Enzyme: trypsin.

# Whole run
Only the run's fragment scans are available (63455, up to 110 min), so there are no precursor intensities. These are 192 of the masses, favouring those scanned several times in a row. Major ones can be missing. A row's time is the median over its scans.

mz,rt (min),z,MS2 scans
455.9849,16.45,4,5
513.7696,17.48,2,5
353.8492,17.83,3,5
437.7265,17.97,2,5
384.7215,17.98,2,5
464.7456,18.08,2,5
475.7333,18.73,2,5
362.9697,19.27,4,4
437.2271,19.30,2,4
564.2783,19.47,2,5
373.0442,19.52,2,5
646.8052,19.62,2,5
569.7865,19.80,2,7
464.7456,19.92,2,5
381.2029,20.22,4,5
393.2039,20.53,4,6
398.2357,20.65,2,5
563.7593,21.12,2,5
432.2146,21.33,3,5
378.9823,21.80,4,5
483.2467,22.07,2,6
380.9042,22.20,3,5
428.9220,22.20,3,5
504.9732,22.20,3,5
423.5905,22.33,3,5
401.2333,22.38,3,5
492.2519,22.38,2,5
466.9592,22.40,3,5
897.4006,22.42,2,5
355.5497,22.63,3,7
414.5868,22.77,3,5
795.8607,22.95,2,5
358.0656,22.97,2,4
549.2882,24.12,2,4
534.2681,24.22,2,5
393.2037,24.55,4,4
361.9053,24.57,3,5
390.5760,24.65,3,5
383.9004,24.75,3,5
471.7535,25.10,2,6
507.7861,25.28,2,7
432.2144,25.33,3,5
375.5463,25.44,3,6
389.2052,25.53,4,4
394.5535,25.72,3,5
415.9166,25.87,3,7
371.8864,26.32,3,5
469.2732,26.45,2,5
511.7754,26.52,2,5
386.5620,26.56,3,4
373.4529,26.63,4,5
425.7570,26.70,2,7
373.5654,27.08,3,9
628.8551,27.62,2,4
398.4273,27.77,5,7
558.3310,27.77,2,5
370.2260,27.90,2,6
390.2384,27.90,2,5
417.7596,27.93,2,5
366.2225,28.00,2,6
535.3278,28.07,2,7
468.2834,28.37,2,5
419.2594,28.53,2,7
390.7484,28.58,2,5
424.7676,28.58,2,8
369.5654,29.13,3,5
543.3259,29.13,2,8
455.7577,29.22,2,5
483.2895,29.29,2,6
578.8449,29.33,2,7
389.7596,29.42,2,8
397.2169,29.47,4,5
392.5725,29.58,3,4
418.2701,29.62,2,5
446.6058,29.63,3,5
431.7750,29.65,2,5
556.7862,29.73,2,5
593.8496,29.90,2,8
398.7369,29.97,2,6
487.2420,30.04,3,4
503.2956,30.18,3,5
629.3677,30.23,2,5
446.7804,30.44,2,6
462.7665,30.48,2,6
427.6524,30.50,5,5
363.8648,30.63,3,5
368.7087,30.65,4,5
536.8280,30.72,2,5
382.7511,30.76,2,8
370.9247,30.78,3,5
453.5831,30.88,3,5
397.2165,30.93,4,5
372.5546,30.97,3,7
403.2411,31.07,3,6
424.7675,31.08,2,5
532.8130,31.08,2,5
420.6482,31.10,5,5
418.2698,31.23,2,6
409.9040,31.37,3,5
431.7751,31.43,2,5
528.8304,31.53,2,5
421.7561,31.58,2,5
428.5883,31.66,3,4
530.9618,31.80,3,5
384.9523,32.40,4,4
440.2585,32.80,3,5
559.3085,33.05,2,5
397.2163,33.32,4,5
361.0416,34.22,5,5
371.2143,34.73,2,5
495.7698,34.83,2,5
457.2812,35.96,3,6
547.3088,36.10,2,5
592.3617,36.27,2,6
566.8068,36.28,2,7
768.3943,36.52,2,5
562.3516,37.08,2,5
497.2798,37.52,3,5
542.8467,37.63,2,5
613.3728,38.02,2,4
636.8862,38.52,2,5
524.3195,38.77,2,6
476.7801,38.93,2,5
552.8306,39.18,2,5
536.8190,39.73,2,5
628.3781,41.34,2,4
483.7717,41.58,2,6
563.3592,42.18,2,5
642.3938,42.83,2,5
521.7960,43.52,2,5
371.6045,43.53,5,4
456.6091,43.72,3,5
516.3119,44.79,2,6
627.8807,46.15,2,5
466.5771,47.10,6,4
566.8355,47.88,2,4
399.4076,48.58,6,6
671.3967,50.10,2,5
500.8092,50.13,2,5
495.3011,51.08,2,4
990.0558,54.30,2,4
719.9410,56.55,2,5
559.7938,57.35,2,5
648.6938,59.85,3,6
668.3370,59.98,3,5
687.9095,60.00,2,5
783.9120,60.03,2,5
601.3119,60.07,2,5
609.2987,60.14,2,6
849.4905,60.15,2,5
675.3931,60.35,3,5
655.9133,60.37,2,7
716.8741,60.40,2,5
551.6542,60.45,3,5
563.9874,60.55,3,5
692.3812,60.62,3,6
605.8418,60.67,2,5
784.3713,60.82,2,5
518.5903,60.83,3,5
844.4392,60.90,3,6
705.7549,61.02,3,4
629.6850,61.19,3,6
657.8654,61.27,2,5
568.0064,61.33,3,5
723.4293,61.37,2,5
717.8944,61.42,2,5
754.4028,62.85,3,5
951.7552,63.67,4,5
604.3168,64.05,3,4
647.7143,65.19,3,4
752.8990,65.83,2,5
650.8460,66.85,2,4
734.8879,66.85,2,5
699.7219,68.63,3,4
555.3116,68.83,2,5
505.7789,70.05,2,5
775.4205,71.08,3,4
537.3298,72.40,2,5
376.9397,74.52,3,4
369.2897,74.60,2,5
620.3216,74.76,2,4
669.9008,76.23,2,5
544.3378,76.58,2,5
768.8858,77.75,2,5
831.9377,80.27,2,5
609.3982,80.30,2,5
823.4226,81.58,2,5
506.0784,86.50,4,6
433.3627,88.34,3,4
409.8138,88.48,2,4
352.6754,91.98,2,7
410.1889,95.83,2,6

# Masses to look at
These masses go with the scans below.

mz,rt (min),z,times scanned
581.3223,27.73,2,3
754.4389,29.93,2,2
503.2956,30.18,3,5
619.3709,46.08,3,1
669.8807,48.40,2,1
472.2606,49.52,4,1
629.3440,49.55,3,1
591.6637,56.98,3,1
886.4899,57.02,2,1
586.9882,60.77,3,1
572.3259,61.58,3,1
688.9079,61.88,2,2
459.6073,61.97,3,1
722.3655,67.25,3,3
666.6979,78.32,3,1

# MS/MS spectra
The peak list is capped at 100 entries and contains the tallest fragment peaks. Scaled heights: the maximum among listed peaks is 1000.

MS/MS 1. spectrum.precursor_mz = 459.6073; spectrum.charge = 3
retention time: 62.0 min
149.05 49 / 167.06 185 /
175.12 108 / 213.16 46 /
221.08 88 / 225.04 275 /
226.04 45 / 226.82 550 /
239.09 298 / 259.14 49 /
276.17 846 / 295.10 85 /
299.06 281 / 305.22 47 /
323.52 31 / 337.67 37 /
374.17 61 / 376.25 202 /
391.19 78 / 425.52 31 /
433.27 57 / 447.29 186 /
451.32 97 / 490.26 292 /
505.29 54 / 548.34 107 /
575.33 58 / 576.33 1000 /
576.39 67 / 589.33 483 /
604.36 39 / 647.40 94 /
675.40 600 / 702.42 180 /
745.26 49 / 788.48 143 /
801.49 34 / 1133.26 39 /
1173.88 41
Assignment: [TMTpro]-AAEVLVVDTR
Estimated confidence: 99%
Runners-up: none found
Assignments:
| m/z | ion |
|---|---|
| 175.12 | y1 |
| 276.17 | y2 |
| 391.19 | y3 |
| 490.26 | y4 |
| 589.33 | y5 |
| 702.42 | y6 |
| 801.49 | y7 |
| 376.25 | b1 |
| 447.29 | b2 |
| 576.33 | b3 |
| 675.40 | b4 |
| 788.48 | b5 |
| 259.14 | y2-17 |
| 374.17 | y3-17 |
| 548.34 | a3 |
| 647.40 | a4 |
| 213.16 | internal VL |
| 305.22 | intact tag |

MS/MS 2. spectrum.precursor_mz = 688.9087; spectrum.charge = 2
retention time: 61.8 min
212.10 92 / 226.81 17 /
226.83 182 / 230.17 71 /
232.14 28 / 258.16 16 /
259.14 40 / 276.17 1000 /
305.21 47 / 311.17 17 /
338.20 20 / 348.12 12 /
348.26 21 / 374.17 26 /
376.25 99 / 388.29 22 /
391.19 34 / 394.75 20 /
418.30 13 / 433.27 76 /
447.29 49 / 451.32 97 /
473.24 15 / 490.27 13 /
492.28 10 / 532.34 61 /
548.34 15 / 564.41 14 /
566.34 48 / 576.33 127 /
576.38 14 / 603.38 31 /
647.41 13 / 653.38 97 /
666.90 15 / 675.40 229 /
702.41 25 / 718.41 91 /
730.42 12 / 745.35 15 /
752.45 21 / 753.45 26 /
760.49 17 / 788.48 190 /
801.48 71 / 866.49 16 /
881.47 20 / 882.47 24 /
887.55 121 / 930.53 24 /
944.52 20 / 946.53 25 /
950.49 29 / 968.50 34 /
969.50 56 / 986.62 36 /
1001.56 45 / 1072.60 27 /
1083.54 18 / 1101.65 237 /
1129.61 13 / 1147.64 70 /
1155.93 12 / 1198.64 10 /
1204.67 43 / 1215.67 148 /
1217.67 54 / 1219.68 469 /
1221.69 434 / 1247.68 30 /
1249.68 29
The same neutral mass as scan 1, at another charge and at about the same time. Shared peaks include that scan's b3, b4, b5, y2, y3, y4, y6 and y7.
Assignment: [TMTpro]-AAEVLVVDTR
Estimated confidence: 99%
Runners-up: none found
Assignments:
| m/z | ion |
|---|---|
| 276.17 | y2 |
| 391.19 | y3 |
| 490.27 | y4 |
| 702.41 | y6 |
| 801.48 | y7 |
| 930.53 | y8 |
| 1001.56 | y9 |
| 376.25 | b1 |
| 447.29 | b2 |
| 576.33 | b3 |
| 675.40 | b4 |
| 788.48 | b5 |
| 887.55 | b6 |
| 986.62 | b7 |
| 1101.65 | b8 |
| 258.16 | y2-18 |
| 259.14 | y2-17 |
| 374.17 | y3-17 |
| 473.24 | y4-17 |
| 492.28 | y9-18^2 |
| 348.26 | a1 |
| 548.34 | a3 |
| 647.41 | a4 |
| 760.49 | a5 |
| 305.21 | intact tag |
Likely interfering peptide: [TMTpro]-QVADYSMPNVSDK[TMTpro]/3 at m/z 688.03, with y1 451.32, b2 532.34, y2 566.34, b3 603.38, y3 653.38, b4 718.41, y4 752.45, y5 866.49, b5 881.47, b6 968.50

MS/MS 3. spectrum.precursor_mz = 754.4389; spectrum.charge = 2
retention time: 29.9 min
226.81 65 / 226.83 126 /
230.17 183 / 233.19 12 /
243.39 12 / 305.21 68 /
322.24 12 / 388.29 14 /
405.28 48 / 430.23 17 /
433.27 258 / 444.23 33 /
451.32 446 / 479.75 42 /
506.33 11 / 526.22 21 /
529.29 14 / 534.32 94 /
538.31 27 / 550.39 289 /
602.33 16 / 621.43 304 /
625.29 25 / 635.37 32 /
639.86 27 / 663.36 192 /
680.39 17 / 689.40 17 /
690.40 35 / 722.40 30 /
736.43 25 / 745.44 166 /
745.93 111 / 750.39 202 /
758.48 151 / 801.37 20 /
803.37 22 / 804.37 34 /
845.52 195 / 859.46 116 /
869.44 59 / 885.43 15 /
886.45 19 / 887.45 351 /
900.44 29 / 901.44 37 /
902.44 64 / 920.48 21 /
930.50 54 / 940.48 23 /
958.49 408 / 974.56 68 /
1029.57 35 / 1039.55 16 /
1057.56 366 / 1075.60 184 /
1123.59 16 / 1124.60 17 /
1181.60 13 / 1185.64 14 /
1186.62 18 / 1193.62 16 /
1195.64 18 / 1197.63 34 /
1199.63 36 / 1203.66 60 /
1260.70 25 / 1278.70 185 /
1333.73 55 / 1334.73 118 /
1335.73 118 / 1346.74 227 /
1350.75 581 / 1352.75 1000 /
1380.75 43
Assignment: [TMTpro]-QTESHAVK[TMTpro]
Estimated confidence: 99%
Runners-up: none found
Assignments:
| m/z | ion |
|---|---|
| 451.32 | y1 |
| 550.39 | y2 |
| 621.43 | y3 |
| 758.48 | y4 |
| 845.52 | y5 |
| 974.56 | y6 |
| 1075.60 | y7 |
| 538.31 | y7^2 |
| 433.27 | b1 |
| 534.32 | b2 |
| 663.36 | b3 |
| 750.39 | b4 |
| 887.45 | b5 |
| 444.23 | b5^2 |
| 958.49 | b6 |
| 479.75 | b6^2 |
| 1057.56 | b7 |
| 529.29 | b7^2 |
| 869.44 | b5-18 |
| 940.48 | b6-18 |
| 1039.55 | b7-18 |
| 405.28 | a1 |
| 506.33 | a2 |
| 635.37 | a3 |
| 722.40 | a4 |
| 859.46 | a5 |
| 930.50 | a6 |
| 1029.57 | a7 |
| 745.44 | precursor-18^2 |
| 745.93 | precursor-17^2 |
| 305.21 | intact tag |

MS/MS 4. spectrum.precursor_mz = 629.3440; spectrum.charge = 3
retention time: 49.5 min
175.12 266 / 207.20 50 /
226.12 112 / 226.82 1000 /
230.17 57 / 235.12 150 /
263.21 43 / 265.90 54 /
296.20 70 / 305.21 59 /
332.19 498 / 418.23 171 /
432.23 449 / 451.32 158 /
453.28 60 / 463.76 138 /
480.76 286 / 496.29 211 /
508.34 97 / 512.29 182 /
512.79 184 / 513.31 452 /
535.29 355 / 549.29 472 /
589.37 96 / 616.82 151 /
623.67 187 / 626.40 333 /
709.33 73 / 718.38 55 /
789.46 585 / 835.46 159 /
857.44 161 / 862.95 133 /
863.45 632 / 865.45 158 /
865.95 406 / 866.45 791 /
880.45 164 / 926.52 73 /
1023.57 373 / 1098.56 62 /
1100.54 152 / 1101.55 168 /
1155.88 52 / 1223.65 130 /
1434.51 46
Assignment: [TMTpro]-RSDAEPHYLPQLR
Estimated confidence: 99%
Runners-up: none found
Assignments:
| m/z | ion |
|---|---|
| 175.12 | y1 |
| 513.31 | y4 |
| 626.40 | y5 |
| 789.46 | y6 |
| 926.52 | y7 |
| 463.76 | y7^2 |
| 1023.57 | y8 |
| 512.29 | y8^2 |
| 1223.65 | y10 |
| 332.19 | b3^2 |
| 863.45 | b5 |
| 432.23 | b5^2 |
| 480.76 | b6^2 |
| 549.29 | b7^2 |
| 496.29 | y4-17 |
| 835.46 | a5 |
| 623.67 | precursor-17^3 |
| 226.12 | internal PQ |
| 235.12 | internal PH |
| 305.21 | intact tag |
| 512.79 | y8^2+i |

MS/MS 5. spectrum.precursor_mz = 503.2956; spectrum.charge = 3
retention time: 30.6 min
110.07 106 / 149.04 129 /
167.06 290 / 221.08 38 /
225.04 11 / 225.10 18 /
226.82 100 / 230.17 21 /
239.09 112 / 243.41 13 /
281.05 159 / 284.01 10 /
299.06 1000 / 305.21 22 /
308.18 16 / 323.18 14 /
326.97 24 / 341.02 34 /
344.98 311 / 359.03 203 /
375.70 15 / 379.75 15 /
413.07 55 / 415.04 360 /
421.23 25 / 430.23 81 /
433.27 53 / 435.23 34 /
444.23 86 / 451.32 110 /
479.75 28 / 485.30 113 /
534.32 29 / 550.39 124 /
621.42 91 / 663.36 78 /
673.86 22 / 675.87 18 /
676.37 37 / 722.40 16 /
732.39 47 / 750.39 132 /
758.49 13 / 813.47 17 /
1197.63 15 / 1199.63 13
The same neutral mass as scan 3, in a different charge state. Recurring here: scan 3's b3, b4, b5^2, b6^2, y1, y2, y3 and y4.
Assignment: [TMTpro]-QTESHAVK[TMTpro]
Estimated confidence: 99%
Runners-up: none found
Assignments:
| m/z | ion |
|---|---|
| 451.32 | y1 |
| 550.39 | y2 |
| 621.42 | y3 |
| 758.49 | y4 |
| 379.75 | y4^2 |
| 433.27 | b1 |
| 534.32 | b2 |
| 663.36 | b3 |
| 750.39 | b4 |
| 444.23 | b5^2 |
| 479.75 | b6^2 |
| 732.39 | b4-18 |
| 435.23 | b5-18^2 |
| 722.40 | a4 |
| 110.07 | imm. H |
| 305.21 | intact tag |

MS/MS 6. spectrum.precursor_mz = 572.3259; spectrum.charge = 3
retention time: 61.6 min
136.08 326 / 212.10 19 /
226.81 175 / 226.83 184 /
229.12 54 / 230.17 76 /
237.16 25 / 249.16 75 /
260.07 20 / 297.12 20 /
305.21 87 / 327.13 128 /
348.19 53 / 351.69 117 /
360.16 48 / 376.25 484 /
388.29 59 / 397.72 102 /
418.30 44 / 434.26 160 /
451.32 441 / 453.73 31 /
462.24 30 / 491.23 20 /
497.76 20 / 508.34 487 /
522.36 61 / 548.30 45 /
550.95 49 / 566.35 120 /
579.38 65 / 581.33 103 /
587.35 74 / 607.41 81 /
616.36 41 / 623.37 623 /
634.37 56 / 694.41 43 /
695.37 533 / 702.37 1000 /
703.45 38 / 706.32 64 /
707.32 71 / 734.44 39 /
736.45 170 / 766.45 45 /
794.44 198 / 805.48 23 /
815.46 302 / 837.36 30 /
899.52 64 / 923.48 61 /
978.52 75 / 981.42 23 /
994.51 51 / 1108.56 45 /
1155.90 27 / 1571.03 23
Assignment: [TMTpro]-EFNVEANVGK[TMTpro]
Estimated confidence: 99%
Runners-up: none found
Assignments:
| m/z | ion |
|---|---|
| 451.32 | y1 |
| 508.34 | y2 |
| 607.41 | y3 |
| 434.26 | b1 |
| 581.33 | b2 |
| 695.37 | b3 |
| 794.44 | b4 |
| 923.48 | b5 |
| 994.51 | b6 |
| 1108.56 | b7 |
| 766.45 | a4 |
| 305.21 | intact tag |

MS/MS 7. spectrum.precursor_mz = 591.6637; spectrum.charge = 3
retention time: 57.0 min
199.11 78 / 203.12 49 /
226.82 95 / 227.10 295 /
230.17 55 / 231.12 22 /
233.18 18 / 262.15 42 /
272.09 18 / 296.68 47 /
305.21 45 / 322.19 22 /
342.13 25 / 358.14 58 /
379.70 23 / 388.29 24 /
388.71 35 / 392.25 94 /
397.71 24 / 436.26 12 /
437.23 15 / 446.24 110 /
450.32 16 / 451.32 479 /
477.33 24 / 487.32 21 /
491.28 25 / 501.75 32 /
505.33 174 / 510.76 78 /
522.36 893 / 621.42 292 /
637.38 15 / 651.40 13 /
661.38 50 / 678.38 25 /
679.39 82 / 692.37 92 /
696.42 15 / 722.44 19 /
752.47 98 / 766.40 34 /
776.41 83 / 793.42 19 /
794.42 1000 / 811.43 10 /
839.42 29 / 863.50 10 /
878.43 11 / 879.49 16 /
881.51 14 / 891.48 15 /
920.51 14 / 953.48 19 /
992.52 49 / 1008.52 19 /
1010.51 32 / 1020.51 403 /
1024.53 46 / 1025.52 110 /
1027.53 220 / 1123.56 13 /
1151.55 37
Assignment: [TMTpro]-SISSDPEMVAK[TMTpro] picked at isotope +1
Estimated confidence: 99%
Runners-up: none found
Assignments:
| m/z | ion |
|---|---|
| 451.32 | y1 |
| 522.36 | y2 |
| 621.42 | y3 |
| 752.47 | y4 |
| 881.51 | y5 |
| 392.25 | b1 |
| 505.33 | b2 |
| 679.39 | b4 |
| 794.42 | b5 |
| 891.48 | b6 |
| 1020.51 | b7 |
| 1151.55 | b8 |
| 863.50 | y5-18 |
| 487.32 | b2-18 |
| 661.38 | b4-18 |
| 776.41 | b5-18 |
| 477.33 | a2 |
| 651.40 | a4 |
| 992.52 | a7 |
| 1123.56 | a8 |
| 199.11 | internal PE-28 |
| 203.12 | internal MV-28 |
| 227.10 | internal PE |
| 231.12 | internal MV |
| 342.13 | internal DPE |
| 358.14 | internal PEM |
| 305.21 | intact tag |

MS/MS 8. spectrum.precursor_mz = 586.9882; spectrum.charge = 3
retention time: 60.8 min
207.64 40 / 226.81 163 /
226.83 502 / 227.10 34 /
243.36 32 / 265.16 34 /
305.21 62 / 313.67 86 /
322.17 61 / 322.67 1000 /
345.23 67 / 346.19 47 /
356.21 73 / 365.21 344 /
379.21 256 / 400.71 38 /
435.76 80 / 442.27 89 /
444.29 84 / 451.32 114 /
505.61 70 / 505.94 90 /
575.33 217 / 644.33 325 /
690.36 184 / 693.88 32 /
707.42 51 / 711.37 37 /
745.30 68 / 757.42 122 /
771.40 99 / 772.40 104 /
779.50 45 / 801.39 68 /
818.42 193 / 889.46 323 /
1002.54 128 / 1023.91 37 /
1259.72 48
Assignment: [TMTpro]-HSDILAQDMVAVR
Estimated confidence: 99%
Runners-up: none found
Assignments:
| m/z | ion |
|---|---|
| 345.23 | y3 |
| 444.29 | y4 |
| 575.33 | y5 |
| 690.36 | y6 |
| 818.42 | y7 |
| 889.46 | y8 |
| 1002.54 | y9 |
| 442.27 | b1 |
| 265.16 | b2^2 |
| 644.33 | b3 |
| 322.67 | b3^2 |
| 757.42 | b4 |
| 379.21 | b4^2 |
| 435.76 | b5^2 |
| 801.39 | y7-17 |
| 400.71 | y7-18^2 |
| 313.67 | b3-18^2 |
| 305.21 | intact tag |

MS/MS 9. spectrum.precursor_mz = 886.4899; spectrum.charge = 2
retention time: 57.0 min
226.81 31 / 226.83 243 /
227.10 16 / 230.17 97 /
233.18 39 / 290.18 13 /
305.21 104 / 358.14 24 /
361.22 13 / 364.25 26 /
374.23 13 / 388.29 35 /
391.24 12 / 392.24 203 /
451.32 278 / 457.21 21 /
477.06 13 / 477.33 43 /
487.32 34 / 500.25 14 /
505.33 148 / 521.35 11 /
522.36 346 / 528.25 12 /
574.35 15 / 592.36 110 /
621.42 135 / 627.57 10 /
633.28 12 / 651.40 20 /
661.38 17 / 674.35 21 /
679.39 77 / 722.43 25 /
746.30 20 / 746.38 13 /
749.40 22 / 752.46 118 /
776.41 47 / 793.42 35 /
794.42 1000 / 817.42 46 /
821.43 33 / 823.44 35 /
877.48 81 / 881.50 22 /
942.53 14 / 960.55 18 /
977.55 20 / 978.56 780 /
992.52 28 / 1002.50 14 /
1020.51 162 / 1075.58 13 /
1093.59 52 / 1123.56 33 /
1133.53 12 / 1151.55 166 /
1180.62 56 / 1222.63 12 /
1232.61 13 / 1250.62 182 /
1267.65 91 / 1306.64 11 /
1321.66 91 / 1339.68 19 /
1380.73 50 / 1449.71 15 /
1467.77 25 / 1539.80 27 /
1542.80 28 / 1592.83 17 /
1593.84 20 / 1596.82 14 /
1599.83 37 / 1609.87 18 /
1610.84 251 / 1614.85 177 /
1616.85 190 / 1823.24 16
Assignment: [TMTpro]-SISSDPEMVAK[TMTpro]
Estimated confidence: 99%
Runners-up: none found
Assignments:
| m/z | ion |
|---|---|
| 451.32 | y1 |
| 522.36 | y2 |
| 621.42 | y3 |
| 752.46 | y4 |
| 881.50 | y5 |
| 978.56 | y6 |
| 1093.59 | y7 |
| 1180.62 | y8 |
| 1267.65 | y9 |
| 1380.73 | y10 |
| 392.24 | b1 |
| 505.33 | b2 |
| 592.36 | b3 |
| 679.39 | b4 |
| 794.42 | b5 |
| 1020.51 | b7 |
| 1151.55 | b8 |
| 1250.62 | b9 |
| 1321.66 | b10 |
| 960.55 | y6-18 |
| 1075.58 | y7-18 |
| 487.32 | b2-18 |
| 574.35 | b3-18 |
| 661.38 | b4-18 |
| 776.41 | b5-18 |
| 1002.50 | b7-18 |
| 1133.53 | b8-18 |
| 1232.61 | b9-18 |
| 364.25 | a1 |
| 477.33 | a2 |
| 651.40 | a4 |
| 992.52 | a7 |
| 1123.56 | a8 |
| 1222.63 | a9 |
| 877.48 | precursor-18^2 |
| 227.10 | internal PE |
| 358.14 | internal PEM |
| 457.21 | internal PEMV |
| 528.25 | internal PEMVA |
| 305.21 | intact tag |

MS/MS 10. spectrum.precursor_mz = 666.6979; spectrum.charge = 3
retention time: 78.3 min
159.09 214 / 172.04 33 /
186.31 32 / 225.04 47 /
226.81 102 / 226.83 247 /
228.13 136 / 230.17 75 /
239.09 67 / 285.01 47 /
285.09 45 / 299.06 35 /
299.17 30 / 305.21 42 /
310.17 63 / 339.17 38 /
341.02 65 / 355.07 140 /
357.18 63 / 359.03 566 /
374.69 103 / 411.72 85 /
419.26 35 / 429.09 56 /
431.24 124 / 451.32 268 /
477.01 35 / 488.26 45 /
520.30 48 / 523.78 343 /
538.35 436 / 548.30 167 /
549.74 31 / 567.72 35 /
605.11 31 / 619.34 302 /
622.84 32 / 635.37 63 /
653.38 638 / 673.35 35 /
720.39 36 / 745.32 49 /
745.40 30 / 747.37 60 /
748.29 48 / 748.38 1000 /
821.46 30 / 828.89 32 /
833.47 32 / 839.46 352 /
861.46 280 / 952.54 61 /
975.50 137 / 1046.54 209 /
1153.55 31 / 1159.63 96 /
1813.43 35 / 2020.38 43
Assignment: [TMTpro]-NEAELNALWDSK[TMTpro]
Estimated confidence: 99%
Runners-up: none found
Assignments:
| m/z | ion |
|---|---|
| 451.32 | y1 |
| 538.35 | y2 |
| 653.38 | y3 |
| 839.46 | y4 |
| 952.54 | y5 |
| 419.26 | b1 |
| 548.30 | b2 |
| 619.34 | b3 |
| 748.38 | b4 |
| 861.46 | b5 |
| 975.50 | b6 |
| 1046.54 | b7 |
| 1159.63 | b8 |
| 635.37 | y3-18 |
| 821.46 | y4-18 |
| 411.72 | y4-17^2 |
| 520.30 | a2 |
| 833.47 | a5 |
| 228.13 | internal LN |
| 299.17 | internal LNA |
| 339.17 | internal ELN-18 |
| 357.18 | internal ELN |
| 159.09 | imm. W |
| 305.21 | intact tag |

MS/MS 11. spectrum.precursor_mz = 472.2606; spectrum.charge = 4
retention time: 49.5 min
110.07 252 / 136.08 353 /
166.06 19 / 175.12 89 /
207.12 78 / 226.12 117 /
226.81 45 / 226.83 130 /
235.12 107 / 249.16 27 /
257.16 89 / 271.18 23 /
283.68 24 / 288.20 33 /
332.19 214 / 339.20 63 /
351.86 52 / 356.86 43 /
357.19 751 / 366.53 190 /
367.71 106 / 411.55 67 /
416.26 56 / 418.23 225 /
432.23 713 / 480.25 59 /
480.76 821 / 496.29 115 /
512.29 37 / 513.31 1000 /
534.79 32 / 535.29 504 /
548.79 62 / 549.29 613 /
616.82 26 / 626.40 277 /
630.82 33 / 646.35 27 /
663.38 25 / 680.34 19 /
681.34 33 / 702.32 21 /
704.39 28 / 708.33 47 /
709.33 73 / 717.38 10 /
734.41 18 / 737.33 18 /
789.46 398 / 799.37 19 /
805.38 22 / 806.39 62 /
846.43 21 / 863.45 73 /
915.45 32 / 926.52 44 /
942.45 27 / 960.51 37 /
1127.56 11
The same neutral mass as scan 4, in a different charge state and at about the same time. The peaks in common include that scan's b6^2, b7^2, y1, y4, y5, y6, y7 and y8^2.
Assignment: [TMTpro]-RSDAEPHYLPQLR
Estimated confidence: 99%
Runners-up: none found
Assignments:
| m/z | ion |
|---|---|
| 175.12 | y1 |
| 288.20 | y2 |
| 416.26 | y3 |
| 513.31 | y4 |
| 257.16 | y4^2 |
| 626.40 | y5 |
| 789.46 | y6 |
| 926.52 | y7 |
| 512.29 | y8^2 |
| 663.38 | b3 |
| 332.19 | b3^2 |
| 734.41 | b4 |
| 367.71 | b4^2 |
| 863.45 | b5 |
| 432.23 | b5^2 |
| 960.51 | b6 |
| 480.76 | b6^2 |
| 549.29 | b7^2 |
| 366.53 | b7^3 |
| 630.82 | b8^2 |
| 271.18 | y2-17 |
| 496.29 | y4-17 |
| 646.35 | b3-17 |
| 717.38 | b4-17 |
| 846.43 | b5-17 |
| 207.12 | internal PH-28 |
| 226.12 | internal PQ |
| 235.12 | internal PH |
| 339.20 | internal LPQ |
| 110.07 | imm. H |
| 136.08 | imm. Y |

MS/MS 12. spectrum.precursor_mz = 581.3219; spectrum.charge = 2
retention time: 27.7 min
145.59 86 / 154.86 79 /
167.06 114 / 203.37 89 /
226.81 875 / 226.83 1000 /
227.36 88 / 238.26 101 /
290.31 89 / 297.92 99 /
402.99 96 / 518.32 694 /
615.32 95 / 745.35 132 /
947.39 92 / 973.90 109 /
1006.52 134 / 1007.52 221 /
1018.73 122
Assignment: none found

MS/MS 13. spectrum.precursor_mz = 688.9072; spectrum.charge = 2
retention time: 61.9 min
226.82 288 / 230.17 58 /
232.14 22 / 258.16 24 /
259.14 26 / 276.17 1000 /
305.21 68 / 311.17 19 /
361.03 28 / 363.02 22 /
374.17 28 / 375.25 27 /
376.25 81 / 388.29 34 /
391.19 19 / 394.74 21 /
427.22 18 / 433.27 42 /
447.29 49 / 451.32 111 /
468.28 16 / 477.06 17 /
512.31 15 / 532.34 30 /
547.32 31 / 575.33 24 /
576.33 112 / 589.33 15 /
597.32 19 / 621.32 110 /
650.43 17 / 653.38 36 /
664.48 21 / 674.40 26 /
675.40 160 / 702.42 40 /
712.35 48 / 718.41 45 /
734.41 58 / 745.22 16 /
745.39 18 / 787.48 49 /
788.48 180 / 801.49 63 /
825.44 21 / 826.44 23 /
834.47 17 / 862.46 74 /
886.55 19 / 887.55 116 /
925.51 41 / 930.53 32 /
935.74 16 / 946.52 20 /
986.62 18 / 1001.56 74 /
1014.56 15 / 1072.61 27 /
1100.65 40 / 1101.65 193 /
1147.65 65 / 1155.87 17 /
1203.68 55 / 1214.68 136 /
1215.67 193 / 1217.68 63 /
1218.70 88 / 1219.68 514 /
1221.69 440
Same neutral mass as scan 1, at another charge and at about the same time. The peaks in common include scan 1's b3, b4, b5, y2, y3, y5, y6 and y7.
Assignment: [TMTpro]-AAEVLVVDTR
Estimated confidence: 99%
Runners-up: none found
Assignments:
| m/z | ion |
|---|---|
| 276.17 | y2 |
| 391.19 | y3 |
| 589.33 | y5 |
| 702.42 | y6 |
| 801.49 | y7 |
| 930.53 | y8 |
| 1001.56 | y9 |
| 376.25 | b1 |
| 447.29 | b2 |
| 576.33 | b3 |
| 675.40 | b4 |
| 788.48 | b5 |
| 887.55 | b6 |
| 986.62 | b7 |
| 1101.65 | b8 |
| 258.16 | y2-18 |
| 259.14 | y2-17 |
| 374.17 | y3-17 |
| 305.21 | intact tag |

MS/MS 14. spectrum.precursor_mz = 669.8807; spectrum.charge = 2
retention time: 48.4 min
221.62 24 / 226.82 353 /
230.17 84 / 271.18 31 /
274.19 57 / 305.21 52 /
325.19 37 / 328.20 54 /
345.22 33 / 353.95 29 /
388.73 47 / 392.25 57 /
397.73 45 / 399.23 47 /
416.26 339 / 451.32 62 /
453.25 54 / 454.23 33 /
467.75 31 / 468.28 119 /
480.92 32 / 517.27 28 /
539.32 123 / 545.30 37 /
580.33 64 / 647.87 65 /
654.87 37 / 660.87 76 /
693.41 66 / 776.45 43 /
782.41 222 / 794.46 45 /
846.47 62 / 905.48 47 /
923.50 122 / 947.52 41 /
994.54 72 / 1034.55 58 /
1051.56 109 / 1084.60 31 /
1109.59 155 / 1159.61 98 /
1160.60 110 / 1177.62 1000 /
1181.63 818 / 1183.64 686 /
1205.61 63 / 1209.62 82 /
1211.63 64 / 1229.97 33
Assignment: [TMTpro]-STSLTEAGIR
Estimated confidence: 99%
Runners-up: none found
Assignments:
| m/z | ion |
|---|---|
| 345.22 | y3 |
| 416.26 | y4 |
| 545.30 | y5 |
| 846.47 | y8 |
| 947.52 | y9 |
| 392.25 | b1 |
| 580.33 | b3 |
| 693.41 | b4 |
| 794.46 | b5 |
| 923.50 | b6 |
| 994.54 | b7 |
| 1051.56 | b8 |
| 271.18 | y2-17 |
| 328.20 | y3-17 |
| 399.23 | y4-17 |
| 776.45 | b5-18 |
| 905.48 | b6-18 |
| 660.87 | precursor-18^2 |
| 305.21 | intact tag |

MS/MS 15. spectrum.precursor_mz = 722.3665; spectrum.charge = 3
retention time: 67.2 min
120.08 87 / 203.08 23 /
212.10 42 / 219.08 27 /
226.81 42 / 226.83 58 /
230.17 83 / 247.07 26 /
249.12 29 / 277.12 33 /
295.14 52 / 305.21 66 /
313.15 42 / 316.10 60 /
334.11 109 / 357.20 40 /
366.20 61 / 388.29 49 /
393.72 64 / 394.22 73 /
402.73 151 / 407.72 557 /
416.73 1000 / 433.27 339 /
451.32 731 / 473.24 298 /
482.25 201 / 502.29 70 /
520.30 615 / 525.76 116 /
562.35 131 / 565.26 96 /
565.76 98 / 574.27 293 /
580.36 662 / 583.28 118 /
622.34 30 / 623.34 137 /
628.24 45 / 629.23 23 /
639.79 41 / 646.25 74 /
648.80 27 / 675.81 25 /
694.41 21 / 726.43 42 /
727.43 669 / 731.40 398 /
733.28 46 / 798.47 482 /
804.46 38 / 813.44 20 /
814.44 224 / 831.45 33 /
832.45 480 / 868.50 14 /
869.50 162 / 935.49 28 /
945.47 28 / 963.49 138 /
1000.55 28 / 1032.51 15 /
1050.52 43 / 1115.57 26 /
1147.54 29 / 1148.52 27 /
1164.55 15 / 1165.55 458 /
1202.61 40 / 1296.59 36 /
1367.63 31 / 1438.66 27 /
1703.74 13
Assignment: [TMTpro]-QSPNTMSDMAAFEK[TMTpro]
Estimated confidence: 99%
Runners-up: none found
Assignments:
| m/z | ion |
|---|---|
| 451.32 | y1 |
| 580.36 | y2 |
| 727.43 | y3 |
| 798.47 | y4 |
| 869.50 | y5 |
| 1000.55 | y6 |
| 1115.57 | y7 |
| 1202.61 | y8 |
| 433.27 | b1 |
| 520.30 | b2 |
| 731.40 | b4 |
| 832.45 | b5 |
| 963.49 | b6 |
| 1050.52 | b7 |
| 1165.55 | b8 |
| 1296.59 | b9 |
| 1367.63 | b10 |
| 1438.66 | b11 |
| 562.35 | y2-18 |
| 502.29 | b2-18 |
| 814.44 | b5-18 |
| 945.47 | b6-18 |
| 1032.51 | b7-18 |
| 1147.54 | b8-18 |
| 1148.52 | b8-17 |
| 804.46 | a5 |
| 935.49 | a6 |
| 203.08 | internal MA |
| 212.10 | internal PN |
| 219.08 | internal MS |
| 247.07 | internal DM |
| 249.12 | internal FE-28 |
| 277.12 | internal FE |
| 295.14 | internal PNT-18 |
| 313.15 | internal PNT |
| 316.10 | internal MSD-18 |
| 334.11 | internal MSD |
| 646.25 | internal PNTMSD |
| 120.08 | imm. F |
| 305.21 | intact tag |

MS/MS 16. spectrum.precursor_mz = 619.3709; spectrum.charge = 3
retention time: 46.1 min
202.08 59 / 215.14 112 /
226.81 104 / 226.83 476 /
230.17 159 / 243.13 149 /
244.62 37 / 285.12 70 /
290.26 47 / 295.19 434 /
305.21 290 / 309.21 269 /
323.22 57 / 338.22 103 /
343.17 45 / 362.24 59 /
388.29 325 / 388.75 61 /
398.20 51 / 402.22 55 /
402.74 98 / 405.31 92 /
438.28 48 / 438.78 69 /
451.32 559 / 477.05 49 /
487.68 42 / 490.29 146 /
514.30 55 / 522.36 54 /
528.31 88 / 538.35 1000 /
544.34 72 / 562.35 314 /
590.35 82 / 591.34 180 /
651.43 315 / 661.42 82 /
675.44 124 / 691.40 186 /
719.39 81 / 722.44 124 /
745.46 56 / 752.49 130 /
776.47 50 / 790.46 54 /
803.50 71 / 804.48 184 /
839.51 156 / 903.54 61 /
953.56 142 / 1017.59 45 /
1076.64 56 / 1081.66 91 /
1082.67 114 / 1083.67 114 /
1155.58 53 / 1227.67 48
Assignment: LEK[TMTpro]EVNSTISK[TMTpro]
Estimated confidence: 99%
Runners-up: none found
Assignments:
| m/z | ion |
|---|---|
| 451.32 | y1 |
| 538.35 | y2 |
| 651.43 | y3 |
| 752.49 | y4 |
| 839.51 | y5 |
| 953.56 | y6 |
| 591.34 | y8^2 |
| 243.13 | b2 |
| 675.44 | b3 |
| 338.22 | b3^2 |
| 804.48 | b4 |
| 402.74 | b4^2 |
| 903.54 | b5 |
| 1017.59 | b6 |
| 215.14 | a2 |
| 202.08 | internal NS |
| 544.34 | internal EK[TMTpro]-18 |
| 562.35 | internal EK[TMTpro] |
| 661.42 | internal K[TMTpro]EV |
| 691.40 | internal EK[TMTpro]E |
| 790.46 | internal EK[TMTpro]EV |
| 305.21 | intact tag |

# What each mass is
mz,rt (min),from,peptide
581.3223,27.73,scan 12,unknown
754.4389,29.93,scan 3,[TMTpro]-QTESHAVK[TMTpro]
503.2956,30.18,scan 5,[TMTpro]-QTESHAVK[TMTpro]
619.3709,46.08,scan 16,LEK[TMTpro]EVNSTISK[TMTpro]
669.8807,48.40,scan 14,[TMTpro]-STSLTEAGIR
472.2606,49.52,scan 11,[TMTpro]-RSDAEPHYLPQLR
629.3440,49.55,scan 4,[TMTpro]-RSDAEPHYLPQLR
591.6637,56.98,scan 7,[TMTpro]-SISSDPEMVAK[TMTpro] picked at isotope +1
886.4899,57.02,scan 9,[TMTpro]-SISSDPEMVAK[TMTpro]
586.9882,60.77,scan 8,[TMTpro]-HSDILAQDMVAVR
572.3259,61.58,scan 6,[TMTpro]-EFNVEANVGK[TMTpro]
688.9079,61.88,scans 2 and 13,[TMTpro]-AAEVLVVDTR
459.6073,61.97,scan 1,[TMTpro]-AAEVLVVDTR
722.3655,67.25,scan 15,[TMTpro]-QSPNTMSDMAAFEK[TMTpro]
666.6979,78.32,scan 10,[TMTpro]-NEAELNALWDSK[TMTpro]